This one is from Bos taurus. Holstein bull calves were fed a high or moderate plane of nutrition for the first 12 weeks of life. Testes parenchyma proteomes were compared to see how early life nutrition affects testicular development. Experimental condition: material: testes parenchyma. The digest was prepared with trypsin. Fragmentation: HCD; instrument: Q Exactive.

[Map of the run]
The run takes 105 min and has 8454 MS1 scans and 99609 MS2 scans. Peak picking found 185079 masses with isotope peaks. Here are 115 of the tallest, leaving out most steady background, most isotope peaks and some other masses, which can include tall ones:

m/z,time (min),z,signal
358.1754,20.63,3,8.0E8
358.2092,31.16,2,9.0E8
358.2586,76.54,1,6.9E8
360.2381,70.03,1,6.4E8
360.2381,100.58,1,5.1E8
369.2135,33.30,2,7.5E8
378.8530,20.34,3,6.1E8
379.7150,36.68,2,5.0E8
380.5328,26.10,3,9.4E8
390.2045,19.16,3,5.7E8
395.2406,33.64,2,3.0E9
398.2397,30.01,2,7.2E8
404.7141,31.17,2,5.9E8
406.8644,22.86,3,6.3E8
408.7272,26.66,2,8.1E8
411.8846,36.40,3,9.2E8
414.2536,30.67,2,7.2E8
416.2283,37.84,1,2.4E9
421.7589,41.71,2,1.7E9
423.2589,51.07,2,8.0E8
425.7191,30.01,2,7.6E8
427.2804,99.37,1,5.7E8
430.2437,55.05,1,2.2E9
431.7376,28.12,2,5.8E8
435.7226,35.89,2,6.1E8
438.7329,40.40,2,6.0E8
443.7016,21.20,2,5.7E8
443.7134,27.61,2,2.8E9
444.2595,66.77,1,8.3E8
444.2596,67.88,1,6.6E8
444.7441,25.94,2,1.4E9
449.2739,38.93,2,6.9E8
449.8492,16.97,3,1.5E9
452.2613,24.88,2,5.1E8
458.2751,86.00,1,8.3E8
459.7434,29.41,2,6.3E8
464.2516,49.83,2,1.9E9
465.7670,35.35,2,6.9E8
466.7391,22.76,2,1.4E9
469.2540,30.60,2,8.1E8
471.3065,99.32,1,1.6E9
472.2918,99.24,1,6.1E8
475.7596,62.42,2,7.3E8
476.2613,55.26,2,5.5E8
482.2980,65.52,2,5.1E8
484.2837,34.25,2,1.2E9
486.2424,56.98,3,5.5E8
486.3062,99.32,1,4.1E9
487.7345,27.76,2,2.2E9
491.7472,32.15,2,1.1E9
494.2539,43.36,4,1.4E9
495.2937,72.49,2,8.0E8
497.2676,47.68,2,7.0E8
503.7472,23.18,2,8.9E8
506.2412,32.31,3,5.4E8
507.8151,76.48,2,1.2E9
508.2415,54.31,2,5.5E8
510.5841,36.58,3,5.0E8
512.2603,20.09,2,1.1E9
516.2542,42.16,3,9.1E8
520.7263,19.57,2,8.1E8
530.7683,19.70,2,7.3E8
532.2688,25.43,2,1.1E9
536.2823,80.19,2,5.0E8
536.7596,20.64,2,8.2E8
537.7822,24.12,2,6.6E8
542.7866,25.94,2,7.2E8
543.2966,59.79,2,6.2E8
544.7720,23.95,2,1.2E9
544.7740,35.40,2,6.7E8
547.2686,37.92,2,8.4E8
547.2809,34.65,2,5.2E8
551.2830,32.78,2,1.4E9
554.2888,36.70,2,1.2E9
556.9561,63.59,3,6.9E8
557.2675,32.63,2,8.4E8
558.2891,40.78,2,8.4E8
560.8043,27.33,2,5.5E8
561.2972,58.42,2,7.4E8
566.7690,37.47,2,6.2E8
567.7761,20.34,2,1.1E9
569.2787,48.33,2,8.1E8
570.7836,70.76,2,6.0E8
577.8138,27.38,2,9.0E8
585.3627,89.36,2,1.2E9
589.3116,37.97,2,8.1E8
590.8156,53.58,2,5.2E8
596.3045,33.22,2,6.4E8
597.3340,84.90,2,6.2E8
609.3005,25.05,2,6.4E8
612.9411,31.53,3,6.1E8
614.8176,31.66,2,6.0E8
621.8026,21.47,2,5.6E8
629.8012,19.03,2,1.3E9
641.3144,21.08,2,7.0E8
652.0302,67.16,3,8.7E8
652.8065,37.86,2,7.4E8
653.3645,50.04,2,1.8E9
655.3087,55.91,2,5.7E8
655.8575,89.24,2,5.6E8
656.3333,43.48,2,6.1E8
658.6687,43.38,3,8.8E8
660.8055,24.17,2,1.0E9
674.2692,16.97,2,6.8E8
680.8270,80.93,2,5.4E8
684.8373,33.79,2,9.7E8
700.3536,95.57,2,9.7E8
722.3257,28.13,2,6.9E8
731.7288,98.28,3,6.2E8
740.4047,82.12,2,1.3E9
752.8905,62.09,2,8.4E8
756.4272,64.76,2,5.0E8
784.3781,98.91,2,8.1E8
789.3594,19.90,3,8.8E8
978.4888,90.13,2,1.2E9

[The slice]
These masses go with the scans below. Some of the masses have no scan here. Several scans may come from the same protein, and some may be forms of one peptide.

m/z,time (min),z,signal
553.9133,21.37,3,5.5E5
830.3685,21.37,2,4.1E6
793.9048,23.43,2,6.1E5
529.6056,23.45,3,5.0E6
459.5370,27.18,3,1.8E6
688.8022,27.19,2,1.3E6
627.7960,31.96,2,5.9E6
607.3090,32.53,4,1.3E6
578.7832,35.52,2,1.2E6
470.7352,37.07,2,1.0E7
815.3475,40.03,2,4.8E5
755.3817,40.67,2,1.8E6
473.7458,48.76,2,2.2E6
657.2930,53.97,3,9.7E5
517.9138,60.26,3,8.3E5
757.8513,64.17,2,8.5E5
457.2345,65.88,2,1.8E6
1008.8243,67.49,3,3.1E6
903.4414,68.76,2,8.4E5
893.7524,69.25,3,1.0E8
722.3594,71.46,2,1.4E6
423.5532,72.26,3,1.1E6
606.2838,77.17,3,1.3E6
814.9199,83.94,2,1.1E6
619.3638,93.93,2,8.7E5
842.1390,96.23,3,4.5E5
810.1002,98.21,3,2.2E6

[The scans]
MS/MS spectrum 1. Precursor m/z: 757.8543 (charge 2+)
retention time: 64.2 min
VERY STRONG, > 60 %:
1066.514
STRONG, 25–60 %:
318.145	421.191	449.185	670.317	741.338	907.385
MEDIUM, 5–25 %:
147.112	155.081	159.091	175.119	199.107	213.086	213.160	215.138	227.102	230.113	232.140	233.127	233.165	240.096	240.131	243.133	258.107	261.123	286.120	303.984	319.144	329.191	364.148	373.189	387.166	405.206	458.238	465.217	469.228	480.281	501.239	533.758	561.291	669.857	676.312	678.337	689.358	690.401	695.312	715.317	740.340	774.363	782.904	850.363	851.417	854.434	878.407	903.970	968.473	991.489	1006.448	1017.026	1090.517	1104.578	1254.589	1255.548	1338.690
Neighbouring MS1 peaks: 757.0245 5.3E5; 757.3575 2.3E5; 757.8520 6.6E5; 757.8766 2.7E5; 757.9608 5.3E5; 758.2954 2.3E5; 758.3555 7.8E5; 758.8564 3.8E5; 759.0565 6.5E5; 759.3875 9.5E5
Top hit: YPGMPDLAPDEPGR, confident, 99%
Assignments:
m/z 175.12: y(1)
m/z 232.14: y(2)
m/z 233.13: a(2)
m/z 261.12: b(2)
m/z 286.12: int. PGM
m/z 318.15: b(3)
m/z 329.19: y(3)
m/z 421.19: a(4)
m/z 449.19: b(4)
m/z 458.24: y(4)
m/z 533.76: y(10)²⁺
m/z 670.32: y(6)
m/z 676.31: y(13)²⁺
m/z 741.34: y(7)
m/z 854.43: y(8)
m/z 1066.51: y(10)
m/z 1254.59: y(12)
Another precursor seems to contribute: TDFFVGGEEGMAEK (2+), giving y(1) 147.11, b(3) 364.15, y(8) 850.36, y(9) 907.39, y(10) 1006.45

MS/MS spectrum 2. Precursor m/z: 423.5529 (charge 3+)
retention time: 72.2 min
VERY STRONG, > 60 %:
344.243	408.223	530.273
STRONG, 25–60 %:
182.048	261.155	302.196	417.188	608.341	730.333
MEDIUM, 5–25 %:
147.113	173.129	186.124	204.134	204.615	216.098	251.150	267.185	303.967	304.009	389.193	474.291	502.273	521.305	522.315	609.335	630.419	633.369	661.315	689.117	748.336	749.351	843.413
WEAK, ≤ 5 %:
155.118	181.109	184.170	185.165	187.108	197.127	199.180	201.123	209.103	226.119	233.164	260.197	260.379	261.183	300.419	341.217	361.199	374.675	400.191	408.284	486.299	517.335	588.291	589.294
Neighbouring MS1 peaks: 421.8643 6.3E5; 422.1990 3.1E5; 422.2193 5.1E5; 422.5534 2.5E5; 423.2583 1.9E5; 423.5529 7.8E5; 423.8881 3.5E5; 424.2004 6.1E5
Top hit: VHYNYANFLK, fairly confident, 90%
Assignments:
m/z 147.11: y(1)
m/z 204.13: y(3)²⁺
m/z 260.20: y(2)
m/z 261.16: y(4)²⁺
m/z 374.68: b(6)²⁺
m/z 400.19: b(3)
m/z 521.31: y(4)
m/z 730.33: b(6)-H2O
m/z 748.34: b(6)

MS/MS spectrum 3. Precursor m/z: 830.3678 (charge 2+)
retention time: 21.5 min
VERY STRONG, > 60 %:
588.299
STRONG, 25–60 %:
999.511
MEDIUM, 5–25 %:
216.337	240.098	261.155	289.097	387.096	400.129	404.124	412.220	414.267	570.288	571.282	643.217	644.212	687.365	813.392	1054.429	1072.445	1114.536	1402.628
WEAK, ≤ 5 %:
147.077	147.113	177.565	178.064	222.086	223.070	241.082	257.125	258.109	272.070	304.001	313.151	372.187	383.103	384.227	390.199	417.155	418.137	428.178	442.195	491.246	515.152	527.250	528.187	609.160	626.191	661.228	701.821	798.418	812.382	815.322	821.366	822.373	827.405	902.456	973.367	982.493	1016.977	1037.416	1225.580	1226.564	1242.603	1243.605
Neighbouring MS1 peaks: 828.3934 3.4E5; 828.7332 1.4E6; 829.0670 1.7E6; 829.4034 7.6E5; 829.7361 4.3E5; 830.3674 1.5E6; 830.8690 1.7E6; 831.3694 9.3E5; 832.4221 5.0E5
Top hit: EQC(cam)QDPSQVPTENK, confident, 99%
Assignments:
m/z 147.11: y(1)
m/z 240.10: b(2)-H2O
m/z 241.08: b(2)-NH3
m/z 258.11: b(2)
m/z 261.16: y(2)
m/z 289.10: int. QC(cam)
m/z 313.15: int. PSQ
m/z 372.19: y(3)-H2O
m/z 390.20: y(3)
m/z 400.13: b(3)-H2O
m/z 404.12: int. C(cam)QD
m/z 412.22: int. PSQV
m/z 417.16: int. QC(cam)Q
m/z 418.14: b(3)
m/z 428.18: int. QDPS
m/z 442.20: int. PTEN
m/z 491.25: y(4)
m/z 528.19: b(4)-H2O
m/z 570.29: y(5)-H2O
m/z 588.30: y(5)
m/z 643.22: b(5)-H2O
m/z 661.23: b(5)
m/z 687.37: y(6)
m/z 701.82: y(12)²⁺
m/z 821.37: parent-H2O²⁺
m/z 902.46: y(8)
m/z 973.37: b(8)
m/z 982.49: y(9)-NH3
m/z 999.51: y(9)
m/z 1054.43: b(9)-H2O
m/z 1072.45: b(9)
m/z 1114.54: y(10)
m/z 1225.58: y(11)-NH3
m/z 1242.60: y(11)
m/z 1243.61: y(11) 13C
m/z 1402.63: y(12)

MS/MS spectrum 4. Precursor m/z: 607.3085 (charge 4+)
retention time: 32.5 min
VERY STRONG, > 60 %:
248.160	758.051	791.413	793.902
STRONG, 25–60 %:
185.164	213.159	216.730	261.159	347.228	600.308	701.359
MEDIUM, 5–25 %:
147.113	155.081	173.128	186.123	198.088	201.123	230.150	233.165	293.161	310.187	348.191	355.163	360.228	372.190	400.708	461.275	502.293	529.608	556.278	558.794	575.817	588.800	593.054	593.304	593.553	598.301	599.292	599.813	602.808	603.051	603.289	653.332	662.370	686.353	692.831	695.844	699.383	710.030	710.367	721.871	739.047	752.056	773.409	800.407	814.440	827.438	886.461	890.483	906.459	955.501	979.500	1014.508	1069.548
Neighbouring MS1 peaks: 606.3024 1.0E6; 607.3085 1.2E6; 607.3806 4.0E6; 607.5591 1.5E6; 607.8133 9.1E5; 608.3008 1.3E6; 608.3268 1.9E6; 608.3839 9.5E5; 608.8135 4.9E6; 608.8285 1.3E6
Top hit: GPGSAVGEGKPVLTEEERQEQTK, fairly confident, 90%
Assignments:
m/z 147.11: y(1)
m/z 155.08: b(2)
m/z 230.15: y(2)-H2O
m/z 248.16: y(2)
m/z 372.19: int. GEGK
m/z 529.61: y(13)³⁺
m/z 593.05: y(22)⁴⁺
m/z 593.30: y(22)⁴⁺ 13C
m/z 593.55: y(22)⁴⁺ 13C2
m/z 602.81: parent-H2O⁴⁺
m/z 603.05: parent-NH3⁴⁺
m/z 653.33: y(17)³⁺
m/z 686.35: y(18)³⁺
m/z 695.84: y(11)²⁺
m/z 710.03: y(19)³⁺
m/z 710.37: y(19)³⁺ 13C
m/z 739.05: y(20)³⁺
m/z 758.05: y(21)³⁺
m/z 793.90: y(13)²⁺
m/z 886.46: y(15)²⁺
m/z 979.50: y(17)²⁺

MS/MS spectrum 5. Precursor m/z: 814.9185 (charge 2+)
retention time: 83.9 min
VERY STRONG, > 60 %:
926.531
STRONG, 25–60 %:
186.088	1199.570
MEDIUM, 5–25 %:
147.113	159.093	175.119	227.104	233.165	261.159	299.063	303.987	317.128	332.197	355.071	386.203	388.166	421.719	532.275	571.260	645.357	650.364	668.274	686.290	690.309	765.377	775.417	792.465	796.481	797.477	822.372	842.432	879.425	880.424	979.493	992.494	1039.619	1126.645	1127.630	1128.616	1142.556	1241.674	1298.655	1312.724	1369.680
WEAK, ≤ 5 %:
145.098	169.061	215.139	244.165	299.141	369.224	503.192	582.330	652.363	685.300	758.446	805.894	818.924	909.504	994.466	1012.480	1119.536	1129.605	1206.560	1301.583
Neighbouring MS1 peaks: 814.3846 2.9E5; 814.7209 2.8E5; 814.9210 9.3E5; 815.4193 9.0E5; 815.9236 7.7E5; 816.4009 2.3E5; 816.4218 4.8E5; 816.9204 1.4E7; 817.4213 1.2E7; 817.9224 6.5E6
Top hit: ANMADSLPALLEQQK, confident, 99%
Assignments:
m/z 147.11: y(1)
m/z 169.06: b(2)-NH3
m/z 186.09: b(2)
m/z 317.13: b(3)
m/z 386.20: y(3)-NH3
m/z 388.17: b(4)
m/z 503.19: b(5)
m/z 532.28: y(4)
m/z 645.36: y(5)
m/z 652.36: int. PALLEQ
m/z 685.30: b(7)-H2O
m/z 686.29: b(7)-NH3
m/z 758.45: y(6)
m/z 909.50: y(8)-NH3
m/z 926.53: y(8)
m/z 1039.62: y(9)
m/z 1126.65: y(10)
m/z 1241.67: y(11)
m/z 1312.72: y(12)

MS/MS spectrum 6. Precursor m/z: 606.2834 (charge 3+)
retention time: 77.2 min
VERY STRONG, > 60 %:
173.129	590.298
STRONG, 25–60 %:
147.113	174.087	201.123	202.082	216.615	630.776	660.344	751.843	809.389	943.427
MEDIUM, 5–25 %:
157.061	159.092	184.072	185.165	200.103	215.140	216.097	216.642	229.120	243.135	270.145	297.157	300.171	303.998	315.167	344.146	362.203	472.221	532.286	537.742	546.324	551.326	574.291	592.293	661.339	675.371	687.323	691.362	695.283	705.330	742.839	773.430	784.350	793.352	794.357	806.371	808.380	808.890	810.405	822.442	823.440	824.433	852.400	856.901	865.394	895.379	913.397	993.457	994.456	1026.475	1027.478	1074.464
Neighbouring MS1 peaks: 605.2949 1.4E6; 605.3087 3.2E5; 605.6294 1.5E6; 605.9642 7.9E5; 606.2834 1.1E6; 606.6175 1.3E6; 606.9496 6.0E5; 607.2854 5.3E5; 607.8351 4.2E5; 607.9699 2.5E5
Top hit: NSLELWMHTDPMSQK, confident, 99%
Assignments:
m/z 147.11: y(1)
m/z 159.09: imm. W
m/z 173.13: int. SL-CO
m/z 174.09: a(2)
m/z 184.07: b(2)-H2O
m/z 201.12: int. SL
m/z 202.08: b(2)
m/z 215.14: int. LE-CO
m/z 216.10: int. SQ
m/z 243.14: int. LE
m/z 297.16: b(3)-H2O
m/z 300.17: int. LW
m/z 315.17: b(3)
m/z 362.20: y(3)
m/z 472.22: y(8)²⁺
m/z 537.74: y(9)²⁺
m/z 590.30: y(5)
m/z 630.78: y(10)²⁺
m/z 687.32: y(11)²⁺
m/z 705.33: y(6)
m/z 742.84: y(12)-H2O²⁺
m/z 751.84: y(12)²⁺
m/z 806.37: y(7)
m/z 808.38: y(13)²⁺
m/z 943.43: y(8)
m/z 993.46: b(8)-H2O
m/z 994.46: b(8)-NH3
m/z 1074.46: y(9)
Another precursor seems to contribute: DSGRDYVAQFEASALGK (3+), giving y(6) 546.32, y(7) 675.37, b(7) 793.35, y(8) 822.44

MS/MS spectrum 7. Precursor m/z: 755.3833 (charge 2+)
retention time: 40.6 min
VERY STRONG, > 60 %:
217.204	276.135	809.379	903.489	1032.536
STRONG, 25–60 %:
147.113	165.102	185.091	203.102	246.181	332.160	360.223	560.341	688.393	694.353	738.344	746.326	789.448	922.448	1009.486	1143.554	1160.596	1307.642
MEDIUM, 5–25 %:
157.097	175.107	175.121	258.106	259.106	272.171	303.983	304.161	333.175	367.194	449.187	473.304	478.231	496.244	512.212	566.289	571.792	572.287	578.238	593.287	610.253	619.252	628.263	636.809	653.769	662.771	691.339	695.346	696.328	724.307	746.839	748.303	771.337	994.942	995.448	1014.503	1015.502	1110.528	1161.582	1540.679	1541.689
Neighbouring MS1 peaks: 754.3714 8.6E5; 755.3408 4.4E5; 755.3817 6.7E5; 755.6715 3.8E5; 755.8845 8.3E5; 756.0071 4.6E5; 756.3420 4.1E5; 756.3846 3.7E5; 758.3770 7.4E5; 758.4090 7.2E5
Top hit: TTFQENTQSINVK, confident, 99%
Assignments:
m/z 147.11: y(1)
m/z 175.11: a(2)
m/z 185.09: b(2)-H2O
m/z 203.10: b(2)
m/z 246.18: y(2)
m/z 332.16: b(3)-H2O
m/z 360.22: y(3)
m/z 473.30: y(4)
m/z 478.23: b(4)
m/z 560.34: y(5)
m/z 571.79: y(10)-H2O²⁺
m/z 572.29: y(10)-NH3²⁺
m/z 688.39: y(6)
m/z 789.45: y(7)
m/z 903.49: y(8)
m/z 1015.50: y(9)-NH3
m/z 1032.54: y(9)
m/z 1143.55: y(10)-NH3
m/z 1160.60: y(10)
m/z 1307.64: y(11)

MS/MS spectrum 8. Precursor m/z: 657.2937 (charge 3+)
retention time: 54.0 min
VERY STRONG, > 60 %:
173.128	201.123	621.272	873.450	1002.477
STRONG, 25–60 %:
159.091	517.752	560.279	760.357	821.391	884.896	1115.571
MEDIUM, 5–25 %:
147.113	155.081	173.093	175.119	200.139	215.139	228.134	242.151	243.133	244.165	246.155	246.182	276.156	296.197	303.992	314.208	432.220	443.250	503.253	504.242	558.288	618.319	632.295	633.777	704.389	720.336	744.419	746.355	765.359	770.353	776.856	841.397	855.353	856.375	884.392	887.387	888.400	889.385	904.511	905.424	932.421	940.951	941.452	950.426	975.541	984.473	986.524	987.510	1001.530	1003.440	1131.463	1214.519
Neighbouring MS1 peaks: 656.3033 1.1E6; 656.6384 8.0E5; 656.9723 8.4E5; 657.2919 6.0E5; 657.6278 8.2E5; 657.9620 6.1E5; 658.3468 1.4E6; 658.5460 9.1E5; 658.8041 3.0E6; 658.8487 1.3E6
Top hit: EATETHFGFETVSEEEK, fairly confident, 90%
Assignments:
m/z 147.11: y(1)
m/z 173.09: a(2)
m/z 276.16: y(2)
m/z 621.27: y(5)
m/z 720.34: y(6)
m/z 770.35: y(13)²⁺
m/z 821.39: y(7)
m/z 932.42: y(8)-H2O
m/z 950.43: y(8)

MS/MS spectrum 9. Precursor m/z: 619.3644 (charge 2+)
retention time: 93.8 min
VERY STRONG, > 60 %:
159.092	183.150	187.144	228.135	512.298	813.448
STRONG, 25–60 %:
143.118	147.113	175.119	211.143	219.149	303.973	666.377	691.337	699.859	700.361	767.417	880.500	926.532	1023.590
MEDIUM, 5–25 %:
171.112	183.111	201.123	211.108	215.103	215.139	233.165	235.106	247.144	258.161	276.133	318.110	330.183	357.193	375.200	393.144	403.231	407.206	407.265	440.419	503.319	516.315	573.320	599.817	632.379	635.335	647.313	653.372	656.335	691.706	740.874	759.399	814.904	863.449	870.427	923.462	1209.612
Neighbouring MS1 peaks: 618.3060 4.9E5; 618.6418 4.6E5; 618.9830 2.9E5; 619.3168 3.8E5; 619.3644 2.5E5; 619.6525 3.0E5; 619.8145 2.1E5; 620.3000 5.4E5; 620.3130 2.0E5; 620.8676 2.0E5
Top hit: TLPLFYGSIVK, confident, 99%
Assignments:
m/z 147.11: y(1)
m/z 187.14: a(2)
m/z 215.14: b(2)
m/z 407.27: b(4)-H2O
m/z 503.32: y(5)
m/z 512.30: y(9)²⁺
m/z 666.38: y(6)
m/z 813.45: y(7)
m/z 926.53: y(8)
m/z 1023.59: y(9)
Another precursor seems to contribute: VQFVGDDDVLNHILDR (3+), giving y(1) 175.12, b(2) 228.14, b(3) 375.20, y(3) 403.23, y(4) 516.32, y(5) 653.37, y(6) 767.42, y(7) 880.50

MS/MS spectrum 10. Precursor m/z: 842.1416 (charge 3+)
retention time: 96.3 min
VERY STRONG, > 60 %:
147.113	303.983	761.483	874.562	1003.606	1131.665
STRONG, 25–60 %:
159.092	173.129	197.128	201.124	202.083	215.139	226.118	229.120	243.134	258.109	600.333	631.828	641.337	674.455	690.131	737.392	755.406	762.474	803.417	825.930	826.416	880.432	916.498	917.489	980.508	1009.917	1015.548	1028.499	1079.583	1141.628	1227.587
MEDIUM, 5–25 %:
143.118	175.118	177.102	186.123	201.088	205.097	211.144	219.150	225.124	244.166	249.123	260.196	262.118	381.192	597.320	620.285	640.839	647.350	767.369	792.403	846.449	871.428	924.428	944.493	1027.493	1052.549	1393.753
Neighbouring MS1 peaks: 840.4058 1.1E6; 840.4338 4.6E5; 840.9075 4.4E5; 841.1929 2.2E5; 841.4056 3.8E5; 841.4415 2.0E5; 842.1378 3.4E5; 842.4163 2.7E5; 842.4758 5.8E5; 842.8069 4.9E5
Top hit: ELVERQPQVNSLQEISSTLLIK, confident, 99%
Assignments:
m/z 147.11: y(1)
m/z 173.13: int. SL-CO
m/z 201.12: int. SL
m/z 202.08: int. NS
m/z 215.14: a(2)
m/z 225.12: b(2)-H2O
m/z 226.12: int. QP
m/z 229.12: int. VE
m/z 243.13: b(2)
m/z 258.11: int. QE
m/z 260.20: y(2)
m/z 597.32: b(10)²⁺
m/z 631.83: b(11)-H2O²⁺
m/z 640.84: b(11)²⁺
m/z 674.46: y(6)
m/z 737.39: b(6)-H2O
m/z 755.41: b(6)
m/z 761.48: y(7)
m/z 825.93: b(14)²⁺
m/z 874.56: y(8)
m/z 917.49: b(16)-NH3²⁺
m/z 980.51: b(8)
m/z 1003.61: y(9)
m/z 1079.58: b(9)
m/z 1131.67: y(10)
m/z 1141.63: y(20)²⁺
m/z 1393.75: b(12)

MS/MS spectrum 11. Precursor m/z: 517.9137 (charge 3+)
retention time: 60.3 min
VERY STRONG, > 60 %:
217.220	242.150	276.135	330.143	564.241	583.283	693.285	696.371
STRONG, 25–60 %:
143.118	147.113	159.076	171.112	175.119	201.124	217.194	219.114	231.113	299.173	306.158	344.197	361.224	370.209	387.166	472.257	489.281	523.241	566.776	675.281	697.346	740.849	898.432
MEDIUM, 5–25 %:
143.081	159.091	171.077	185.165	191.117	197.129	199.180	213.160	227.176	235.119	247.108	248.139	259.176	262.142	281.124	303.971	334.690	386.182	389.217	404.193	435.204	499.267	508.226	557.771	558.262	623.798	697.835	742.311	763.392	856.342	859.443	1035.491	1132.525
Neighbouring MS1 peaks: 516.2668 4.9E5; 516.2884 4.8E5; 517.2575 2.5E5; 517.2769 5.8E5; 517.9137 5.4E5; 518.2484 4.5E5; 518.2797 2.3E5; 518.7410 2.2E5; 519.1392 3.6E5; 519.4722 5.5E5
Top hit: ASFNPHGMSTFIDK, confident, 99%
Assignments:
m/z 147.11: y(1)
m/z 159.08: b(2)
m/z 262.14: y(2)
m/z 557.77: y(10)-H2O²⁺
m/z 558.26: y(10)-NH3²⁺
m/z 566.78: y(10)²⁺
m/z 623.80: y(11)²⁺
m/z 740.85: y(13)²⁺
m/z 898.43: y(8)
m/z 1035.49: y(9)

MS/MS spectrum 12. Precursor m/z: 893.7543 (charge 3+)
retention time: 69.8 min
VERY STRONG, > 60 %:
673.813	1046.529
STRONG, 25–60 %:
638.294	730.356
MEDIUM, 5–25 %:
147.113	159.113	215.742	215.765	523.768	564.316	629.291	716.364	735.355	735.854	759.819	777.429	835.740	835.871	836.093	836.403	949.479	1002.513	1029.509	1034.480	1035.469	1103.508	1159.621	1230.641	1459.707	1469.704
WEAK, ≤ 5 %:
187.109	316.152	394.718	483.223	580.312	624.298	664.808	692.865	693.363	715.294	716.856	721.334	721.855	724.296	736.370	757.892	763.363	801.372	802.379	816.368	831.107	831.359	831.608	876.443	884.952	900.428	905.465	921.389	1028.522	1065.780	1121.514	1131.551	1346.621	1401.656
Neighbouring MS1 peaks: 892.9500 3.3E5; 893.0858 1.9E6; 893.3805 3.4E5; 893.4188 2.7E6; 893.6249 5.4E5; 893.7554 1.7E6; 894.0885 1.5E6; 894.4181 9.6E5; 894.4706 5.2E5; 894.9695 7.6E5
Top hit: unidentified

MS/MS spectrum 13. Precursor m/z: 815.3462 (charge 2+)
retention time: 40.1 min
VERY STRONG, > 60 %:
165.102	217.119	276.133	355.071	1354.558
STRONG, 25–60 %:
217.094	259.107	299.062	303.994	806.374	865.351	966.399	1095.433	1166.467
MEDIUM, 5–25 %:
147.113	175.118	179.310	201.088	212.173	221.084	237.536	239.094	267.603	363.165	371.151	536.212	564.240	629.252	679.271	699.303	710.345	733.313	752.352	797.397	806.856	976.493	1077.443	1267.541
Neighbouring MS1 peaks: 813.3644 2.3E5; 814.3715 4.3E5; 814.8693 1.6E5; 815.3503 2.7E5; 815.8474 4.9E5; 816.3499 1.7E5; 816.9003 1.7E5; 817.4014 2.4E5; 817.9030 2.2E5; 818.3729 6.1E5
Top hit: FQSTAETWDQC(cam)EK, confident, 99%
Assignments:
m/z 147.11: y(1)
m/z 201.09: int. AE
m/z 259.11: b(2)-NH3
m/z 276.13: b(2)
m/z 363.17: b(3)
m/z 564.24: y(4)
m/z 679.27: y(5)
m/z 733.31: y(12)-NH3²⁺
m/z 865.35: y(6)
m/z 966.40: y(7)
m/z 1077.44: y(8)-H2O
m/z 1095.43: y(8)
m/z 1166.47: y(9)
m/z 1267.54: y(10)
m/z 1354.56: b(11)

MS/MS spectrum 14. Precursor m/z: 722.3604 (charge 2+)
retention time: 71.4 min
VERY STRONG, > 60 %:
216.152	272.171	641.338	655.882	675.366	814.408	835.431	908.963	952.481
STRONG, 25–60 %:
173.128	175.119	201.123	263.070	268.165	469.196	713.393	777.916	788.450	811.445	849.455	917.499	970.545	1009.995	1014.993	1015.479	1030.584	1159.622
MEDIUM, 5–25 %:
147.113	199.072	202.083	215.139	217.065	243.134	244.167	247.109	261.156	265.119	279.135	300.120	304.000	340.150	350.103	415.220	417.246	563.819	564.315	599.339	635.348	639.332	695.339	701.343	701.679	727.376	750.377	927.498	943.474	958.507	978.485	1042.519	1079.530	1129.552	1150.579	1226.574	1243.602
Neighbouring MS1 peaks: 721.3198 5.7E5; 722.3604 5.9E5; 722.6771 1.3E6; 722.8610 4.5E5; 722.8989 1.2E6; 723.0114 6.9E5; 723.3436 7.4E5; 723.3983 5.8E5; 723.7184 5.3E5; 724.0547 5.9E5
Top hit: SLNSDISYFGVGGK, confident, 99%
Assignments:
m/z 147.11: y(1)
m/z 173.13: a(2)
m/z 201.12: b(2)
m/z 261.16: y(3)
m/z 417.25: y(5)
m/z 564.32: y(6)
m/z 727.38: y(7)
m/z 814.41: y(8)
m/z 927.50: y(9)
m/z 1042.52: y(10)
m/z 1129.55: y(11)
m/z 1226.57: y(12)-NH3
m/z 1243.60: y(12)
Another precursor seems to contribute: ATIELELPTTTQK (2+), giving b(4) 415.22, y(6) 675.37, y(7) 788.45, y(8) 917.50, y(9) 1030.58, y(10) 1159.62

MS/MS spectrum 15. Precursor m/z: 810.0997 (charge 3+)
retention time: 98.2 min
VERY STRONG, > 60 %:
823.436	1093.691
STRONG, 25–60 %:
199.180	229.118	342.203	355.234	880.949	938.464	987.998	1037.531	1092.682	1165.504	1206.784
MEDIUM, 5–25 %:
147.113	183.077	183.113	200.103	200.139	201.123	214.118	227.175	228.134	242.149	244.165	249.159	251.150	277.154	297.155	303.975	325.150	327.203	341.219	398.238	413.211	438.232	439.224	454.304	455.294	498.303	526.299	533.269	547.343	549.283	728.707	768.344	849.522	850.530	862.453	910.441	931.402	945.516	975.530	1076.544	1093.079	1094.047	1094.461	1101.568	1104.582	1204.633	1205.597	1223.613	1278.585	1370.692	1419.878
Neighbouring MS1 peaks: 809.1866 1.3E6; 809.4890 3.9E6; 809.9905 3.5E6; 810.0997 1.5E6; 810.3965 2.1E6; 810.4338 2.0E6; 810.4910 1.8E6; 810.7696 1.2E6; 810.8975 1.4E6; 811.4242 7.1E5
Top hit: LLQVVDDPQALATFLRDEQTR, fairly confident, 90%
Assignments:
m/z 199.18: a(2)
m/z 227.18: b(2)
m/z 297.16: int. PQA
m/z 327.20: int. QVV
m/z 341.22: int. LQV
m/z 355.23: b(3)
m/z 454.30: b(4)
m/z 533.27: y(4)
m/z 823.44: y(14)²⁺
m/z 880.95: y(15)²⁺
m/z 938.46: y(16)²⁺
m/z 988.00: y(17)²⁺
m/z 1037.53: y(18)²⁺
m/z 1101.57: y(19)²⁺
Another precursor seems to contribute: DLLIAYYDVDYEK (2+), giving y(1) 147.11, b(2) 229.12, b(3) 342.20, y(6) 768.34, y(7) 931.40, y(8) 1094.46, y(9) 1165.50, y(10) 1278.59

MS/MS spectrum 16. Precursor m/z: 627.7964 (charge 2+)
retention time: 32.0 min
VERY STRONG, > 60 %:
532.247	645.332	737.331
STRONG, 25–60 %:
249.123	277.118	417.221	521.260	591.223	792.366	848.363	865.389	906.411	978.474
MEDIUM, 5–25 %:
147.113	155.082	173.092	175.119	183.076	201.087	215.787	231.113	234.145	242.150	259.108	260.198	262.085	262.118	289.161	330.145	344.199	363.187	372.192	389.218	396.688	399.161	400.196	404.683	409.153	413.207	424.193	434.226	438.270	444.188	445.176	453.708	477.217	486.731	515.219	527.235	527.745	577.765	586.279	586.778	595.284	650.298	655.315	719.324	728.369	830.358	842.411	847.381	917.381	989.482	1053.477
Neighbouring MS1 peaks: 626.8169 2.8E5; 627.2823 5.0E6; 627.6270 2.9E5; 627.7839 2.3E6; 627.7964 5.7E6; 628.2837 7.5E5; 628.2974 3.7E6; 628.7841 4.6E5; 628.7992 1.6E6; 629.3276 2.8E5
Top hit: EFLQSESAESK, confident, 99%
Assignments:
m/z 147.11: y(1)
m/z 234.15: y(2)
m/z 249.12: a(2)
m/z 259.11: b(2)-H2O
m/z 277.12: b(2)
m/z 363.19: y(3)
m/z 372.19: b(3)-H2O
m/z 389.22: int. FLQ
m/z 424.19: y(8)-H2O²⁺
m/z 434.23: y(4)
m/z 521.26: y(5)
m/z 650.30: y(6)
m/z 719.32: y(7)-H2O
m/z 737.33: y(7)
m/z 847.38: y(8)-H2O
m/z 848.36: y(8)-NH3
m/z 865.39: y(8)
m/z 978.47: y(9)
Another precursor seems to contribute: EAFNM(ox)IDQNR (2+), giving y(1) 175.12, b(2) 201.09, y(2) 289.16, y(3) 417.22, y(4) 532.25, y(5) 645.33, y(6) 792.37, y(7) 906.41, y(8) 1053.48

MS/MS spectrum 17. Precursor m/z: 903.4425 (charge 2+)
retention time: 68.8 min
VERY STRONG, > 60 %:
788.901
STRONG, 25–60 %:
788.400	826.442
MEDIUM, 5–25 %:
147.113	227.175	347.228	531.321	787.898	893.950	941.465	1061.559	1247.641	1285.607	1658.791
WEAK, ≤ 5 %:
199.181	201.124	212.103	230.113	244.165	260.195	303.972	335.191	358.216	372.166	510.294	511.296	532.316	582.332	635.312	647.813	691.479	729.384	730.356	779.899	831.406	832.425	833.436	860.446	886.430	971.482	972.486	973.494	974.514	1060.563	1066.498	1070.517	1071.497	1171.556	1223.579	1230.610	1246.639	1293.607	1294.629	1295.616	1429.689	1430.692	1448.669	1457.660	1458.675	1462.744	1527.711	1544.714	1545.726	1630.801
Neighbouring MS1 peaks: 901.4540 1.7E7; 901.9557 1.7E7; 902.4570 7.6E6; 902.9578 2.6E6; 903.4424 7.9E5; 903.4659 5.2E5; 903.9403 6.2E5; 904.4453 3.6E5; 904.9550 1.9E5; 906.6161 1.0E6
Top hit: LLMYNTEDPPGSEALR, confident, 99%
Assignments:
m/z 199.18: a(2)
m/z 227.18: b(2)
m/z 358.22: b(3)
m/z 635.31: b(5)
m/z 729.38: y(7)
m/z 826.44: y(8)
m/z 941.47: y(9)
m/z 1070.52: y(10)
m/z 1171.56: y(11)
m/z 1285.61: y(12)
m/z 1448.67: y(13)

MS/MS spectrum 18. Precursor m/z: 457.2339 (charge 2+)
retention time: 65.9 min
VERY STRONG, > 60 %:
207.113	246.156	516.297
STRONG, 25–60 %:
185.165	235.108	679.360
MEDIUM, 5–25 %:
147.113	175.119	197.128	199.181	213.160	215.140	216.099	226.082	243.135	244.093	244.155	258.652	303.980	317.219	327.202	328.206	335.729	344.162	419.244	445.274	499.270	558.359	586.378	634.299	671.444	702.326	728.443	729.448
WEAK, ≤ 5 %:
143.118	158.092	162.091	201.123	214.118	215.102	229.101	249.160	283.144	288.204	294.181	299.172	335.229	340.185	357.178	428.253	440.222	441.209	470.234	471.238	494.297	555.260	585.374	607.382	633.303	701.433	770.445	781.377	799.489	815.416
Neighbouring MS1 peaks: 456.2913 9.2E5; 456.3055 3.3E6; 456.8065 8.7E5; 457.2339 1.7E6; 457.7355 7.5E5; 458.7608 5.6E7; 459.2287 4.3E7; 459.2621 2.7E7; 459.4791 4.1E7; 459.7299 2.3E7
Top hit: SFYPMLR, confident, 98%
Assignments:
m/z 158.09: y(1)-NH3
m/z 175.12: y(1)
m/z 207.11: a(2)
m/z 235.11: b(2)
m/z 258.65: y(4)²⁺
m/z 288.20: y(2)
m/z 340.19: y(5)²⁺
m/z 419.24: y(3)
m/z 499.27: y(4)-NH3
m/z 516.30: y(4)
m/z 679.36: y(5)

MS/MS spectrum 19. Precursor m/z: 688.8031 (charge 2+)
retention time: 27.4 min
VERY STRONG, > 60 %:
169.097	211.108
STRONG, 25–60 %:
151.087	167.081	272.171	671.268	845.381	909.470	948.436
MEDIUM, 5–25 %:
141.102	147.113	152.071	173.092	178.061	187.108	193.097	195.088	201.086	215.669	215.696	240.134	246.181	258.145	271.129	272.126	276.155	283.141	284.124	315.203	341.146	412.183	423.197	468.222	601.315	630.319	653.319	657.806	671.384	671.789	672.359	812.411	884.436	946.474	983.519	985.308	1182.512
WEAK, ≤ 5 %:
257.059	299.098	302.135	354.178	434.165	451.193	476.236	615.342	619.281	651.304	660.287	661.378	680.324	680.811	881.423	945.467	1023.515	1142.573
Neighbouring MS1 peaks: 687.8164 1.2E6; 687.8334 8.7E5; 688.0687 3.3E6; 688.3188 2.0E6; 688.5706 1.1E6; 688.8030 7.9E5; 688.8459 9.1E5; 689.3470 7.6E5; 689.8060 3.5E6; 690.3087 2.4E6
Top hit: GHGEDYIEAEEK, fairly confident, 90%
Assignments:
m/z 147.11: y(1)
m/z 195.09: b(2)
m/z 258.15: y(2)-H2O
m/z 276.16: y(2)
m/z 451.19: b(8)²⁺
m/z 476.24: y(4)
m/z 660.29: y(11)²⁺
m/z 881.42: y(7)
m/z 1182.51: y(10)
Another precursor seems to contribute: APANNPPNPEEVK (2+), giving b(2) 169.10, b(3) 240.13, y(2) 246.18, b(4) 354.18, b(5) 468.22, y(5) 601.32, y(7) 812.41, y(8) 909.47, y(9) 1023.52

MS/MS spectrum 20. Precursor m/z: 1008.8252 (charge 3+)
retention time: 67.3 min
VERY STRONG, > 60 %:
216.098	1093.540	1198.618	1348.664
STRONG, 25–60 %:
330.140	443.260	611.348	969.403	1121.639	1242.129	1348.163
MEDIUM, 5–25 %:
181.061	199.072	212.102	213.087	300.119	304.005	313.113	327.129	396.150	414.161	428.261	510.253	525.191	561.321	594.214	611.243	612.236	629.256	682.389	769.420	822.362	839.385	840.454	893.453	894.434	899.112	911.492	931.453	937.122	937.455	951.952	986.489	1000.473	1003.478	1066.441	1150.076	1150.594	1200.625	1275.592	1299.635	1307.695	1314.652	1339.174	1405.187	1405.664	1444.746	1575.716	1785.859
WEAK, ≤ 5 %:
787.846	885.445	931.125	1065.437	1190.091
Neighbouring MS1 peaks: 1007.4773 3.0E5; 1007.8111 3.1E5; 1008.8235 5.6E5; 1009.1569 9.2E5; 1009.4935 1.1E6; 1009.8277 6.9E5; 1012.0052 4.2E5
Top hit: SQNPDSPLPSVDEVDHGEPLAASAPAPQAK, confident, 99%
Assignments:
m/z 199.07: b(2)-NH3
m/z 212.10: int. NP
m/z 213.09: int. PD
m/z 216.10: b(2)
m/z 300.12: int. PDS
m/z 313.11: b(3)-NH3
m/z 327.13: int. NPD
m/z 330.14: b(3)
m/z 414.16: int. NPDS
m/z 443.26: y(4)
m/z 510.25: int. PDSPL
m/z 525.19: b(5)-NH3
m/z 561.32: y(12)²⁺
m/z 611.24: b(6)-H2O
m/z 611.35: y(6)
m/z 612.24: b(6)-NH3
m/z 629.26: b(6)
m/z 682.39: y(7)
m/z 769.42: y(8)
m/z 822.36: b(8)-NH3
m/z 839.39: b(8)
m/z 840.45: y(9)
m/z 885.45: y(18)-H2O²⁺
m/z 894.43: y(18)²⁺
m/z 899.11: y(27)³⁺
m/z 911.49: y(10)
m/z 937.12: y(28)³⁺
m/z 937.46: y(28)³⁺ 13C
m/z 951.95: y(19)²⁺
m/z 1093.54: y(22)²⁺
m/z 1121.64: y(12)
m/z 1150.08: y(23)²⁺
m/z 1190.09: y(24)-NH3²⁺
m/z 1198.62: y(24)²⁺
m/z 1242.13: y(25)²⁺
m/z 1299.64: y(26)²⁺
m/z 1307.70: y(14)
m/z 1339.17: y(27)-H2O²⁺
m/z 1348.16: y(27)²⁺
m/z 1348.66: y(27)²⁺ 13C
m/z 1405.19: y(28)²⁺
m/z 1444.75: y(15)

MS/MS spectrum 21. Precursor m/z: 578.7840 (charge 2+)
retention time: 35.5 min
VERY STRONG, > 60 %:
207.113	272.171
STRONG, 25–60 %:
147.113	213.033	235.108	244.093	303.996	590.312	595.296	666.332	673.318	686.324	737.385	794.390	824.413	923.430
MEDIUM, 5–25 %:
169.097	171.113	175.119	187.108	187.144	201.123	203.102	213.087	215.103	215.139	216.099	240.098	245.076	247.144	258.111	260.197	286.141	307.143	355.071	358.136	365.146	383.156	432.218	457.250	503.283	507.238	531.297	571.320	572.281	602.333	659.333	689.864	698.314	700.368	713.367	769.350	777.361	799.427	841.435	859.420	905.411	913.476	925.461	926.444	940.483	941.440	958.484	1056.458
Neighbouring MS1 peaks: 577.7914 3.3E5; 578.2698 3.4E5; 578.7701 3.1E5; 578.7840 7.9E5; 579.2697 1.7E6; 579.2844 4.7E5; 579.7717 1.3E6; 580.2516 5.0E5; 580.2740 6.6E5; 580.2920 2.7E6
Top hit: DQNVEALDPR, confident, 99%
Assignments:
m/z 175.12: y(1)
m/z 216.10: a(2)
m/z 244.09: b(2)
m/z 272.17: y(2)
m/z 358.14: b(3)
m/z 571.32: y(5)
m/z 700.37: y(6)
m/z 799.43: y(7)
m/z 913.48: y(8)

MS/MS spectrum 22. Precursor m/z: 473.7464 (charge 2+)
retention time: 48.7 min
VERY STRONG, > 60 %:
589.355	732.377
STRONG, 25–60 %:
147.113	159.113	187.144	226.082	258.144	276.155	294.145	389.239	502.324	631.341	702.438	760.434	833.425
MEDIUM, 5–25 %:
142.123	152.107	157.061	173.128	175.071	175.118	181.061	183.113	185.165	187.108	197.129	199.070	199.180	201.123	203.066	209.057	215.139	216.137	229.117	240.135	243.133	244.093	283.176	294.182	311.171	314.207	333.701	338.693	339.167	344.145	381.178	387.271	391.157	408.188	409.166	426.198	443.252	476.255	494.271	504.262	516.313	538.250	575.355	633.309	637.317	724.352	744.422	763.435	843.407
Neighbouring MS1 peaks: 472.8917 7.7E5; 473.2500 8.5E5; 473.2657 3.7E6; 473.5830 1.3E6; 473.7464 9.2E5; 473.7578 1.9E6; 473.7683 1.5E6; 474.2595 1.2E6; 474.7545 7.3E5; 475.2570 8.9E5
Top hit: SDIDELVR, fairly confident, 90%
Assignments:
m/z 175.07: a(2)
m/z 175.12: y(1)
m/z 203.07: b(2)
m/z 387.27: y(3)
m/z 516.31: y(4)
m/z 631.34: y(5)
m/z 744.42: y(6)
Another precursor seems to contribute: HKLDVTSVEDFK (3+), giving y(1) 147.11, y(2) 294.18, b(4) 494.27, y(4) 538.25, y(5) 637.32, y(6) 724.35

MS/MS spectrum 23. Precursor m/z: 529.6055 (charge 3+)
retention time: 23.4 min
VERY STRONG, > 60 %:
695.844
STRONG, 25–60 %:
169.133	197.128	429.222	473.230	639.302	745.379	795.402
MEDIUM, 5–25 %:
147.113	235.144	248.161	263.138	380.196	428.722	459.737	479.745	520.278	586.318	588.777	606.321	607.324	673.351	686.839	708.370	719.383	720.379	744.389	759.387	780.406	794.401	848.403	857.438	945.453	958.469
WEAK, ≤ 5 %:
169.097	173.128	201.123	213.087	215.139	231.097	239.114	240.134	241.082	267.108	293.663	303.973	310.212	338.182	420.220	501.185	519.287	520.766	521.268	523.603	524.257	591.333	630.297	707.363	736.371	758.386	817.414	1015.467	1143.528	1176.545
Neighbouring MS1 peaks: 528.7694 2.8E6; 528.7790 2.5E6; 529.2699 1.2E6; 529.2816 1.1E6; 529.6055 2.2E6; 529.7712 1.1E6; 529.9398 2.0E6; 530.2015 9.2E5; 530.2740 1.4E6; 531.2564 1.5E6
Against scan 4, this peptide measures about 839.41 Da lighter. The peaks in common include that scan's y(1), y(2) and y(11)²⁺.
Top hit: PVLTEEERQEQTK, confident, 99%
Assignments:
m/z 147.11: y(1)
m/z 169.13: a(2)
m/z 197.13: b(2)
m/z 213.09: int. TE-H2O
m/z 215.14: int. LT
m/z 231.10: int. TE
m/z 248.16: y(2)
m/z 310.21: b(3)
m/z 459.74: y(7)²⁺
m/z 523.60: parent-H2O³⁺
m/z 524.26: y(8)²⁺
m/z 588.78: y(9)²⁺
m/z 630.30: y(10)-H2O²⁺
m/z 639.30: y(10)²⁺
m/z 686.84: y(11)-H2O²⁺
m/z 695.84: y(11)²⁺
m/z 736.37: y(12)-H2O²⁺
m/z 745.38: y(12)²⁺
m/z 1176.55: y(9)

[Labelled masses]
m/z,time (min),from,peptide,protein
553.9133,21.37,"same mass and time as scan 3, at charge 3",EQC(cam)QDPSQVPTENK,NCSTN
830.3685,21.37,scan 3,EQC(cam)QDPSQVPTENK,NCSTN
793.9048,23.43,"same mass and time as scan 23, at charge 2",PVLTEEERQEQTK,UBXN1
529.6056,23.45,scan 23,PVLTEEERQEQTK,UBXN1
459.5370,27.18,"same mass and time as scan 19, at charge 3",GHGEDYIEAEEK,SYNE2
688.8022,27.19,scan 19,GHGEDYIEAEEK,SYNE2
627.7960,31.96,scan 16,EFLQSESAESK,SYNE2
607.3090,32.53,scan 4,GPGSAVGEGKPVLTEEERQEQTK,UBXN1
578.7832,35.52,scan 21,DQNVEALDPR,ANKRD13A
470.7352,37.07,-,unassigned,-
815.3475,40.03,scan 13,FQSTAETWDQC(cam)EK,SYNE2
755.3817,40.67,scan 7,TTFQENTQSINVK,SMCHD1
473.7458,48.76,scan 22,SDIDELVR,SYNE2
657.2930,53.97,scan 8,EATETHFGFETVSEEEK,COQ5
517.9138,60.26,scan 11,ASFNPHGMSTFIDK,PON3
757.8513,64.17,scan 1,YPGMPDLAPDEPGR,PON3
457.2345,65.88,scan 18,SFYPMLR,SYNE2
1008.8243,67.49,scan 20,SQNPDSPLPSVDEVDHGEPLAASAPAPQAK,SYNE2
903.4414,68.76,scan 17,LLMYNTEDPPGSEALR,PON3
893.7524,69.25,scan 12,unassigned,-
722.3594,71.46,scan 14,SLNSDISYFGVGGK,SMCHD1
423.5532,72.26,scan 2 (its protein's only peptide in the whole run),VHYNYANFLK,TMTC1 (rests on one peptide)
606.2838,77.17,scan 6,NSLELWMHTDPMSQK,NCSTN
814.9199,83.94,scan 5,ANMADSLPALLEQQK,SYNE2
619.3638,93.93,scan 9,TLPLFYGSIVK,SMCHD1
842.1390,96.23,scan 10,ELVERQPQVNSLQEISSTLLIK,SYNE2
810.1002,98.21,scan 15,LLQVVDDPQALATFLRDEQTR,GRWD1

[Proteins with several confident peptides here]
- Scans 1, 11 and 17: 3 peptides of Paraoxonase (PON3, Q1JQD3). These scans cover residues 71-84, 109-122 and 290-305 of its 354 residues.
- Scans 3 and 6: 2 peptides of Nicastrin (NCSTN, A0A3Q1MDC6). These scans cover residues 428-442 and 640-653 of its 765 residues.
- Scans 4 and 23: 2 peptides of UBX domain-containing protein 1 (UBXN1, Q32KW2). These scans cover residues 74-96 of its 297 residues.
- Scans 5, 10, 13, 16, 18, 19, 20 and 22: 8 peptides of Nesprin-2 (SYNE2, F1MF78). These scans cover residues 5624-5638, 5699-5706, 5811-5823, 6650-6660, 6743-6776, 6801-6830 and 6906-6912 of its 6920 residues.
- Scans 7, 9 and 14: 3 peptides of Structural maintenance of chromosomes flexible hinge domain-containing protein 1 (SMCHD1, A0AAA9RTW0). These scans cover residues 224-237, 617-627 and 1205-1217 of its 2007 residues.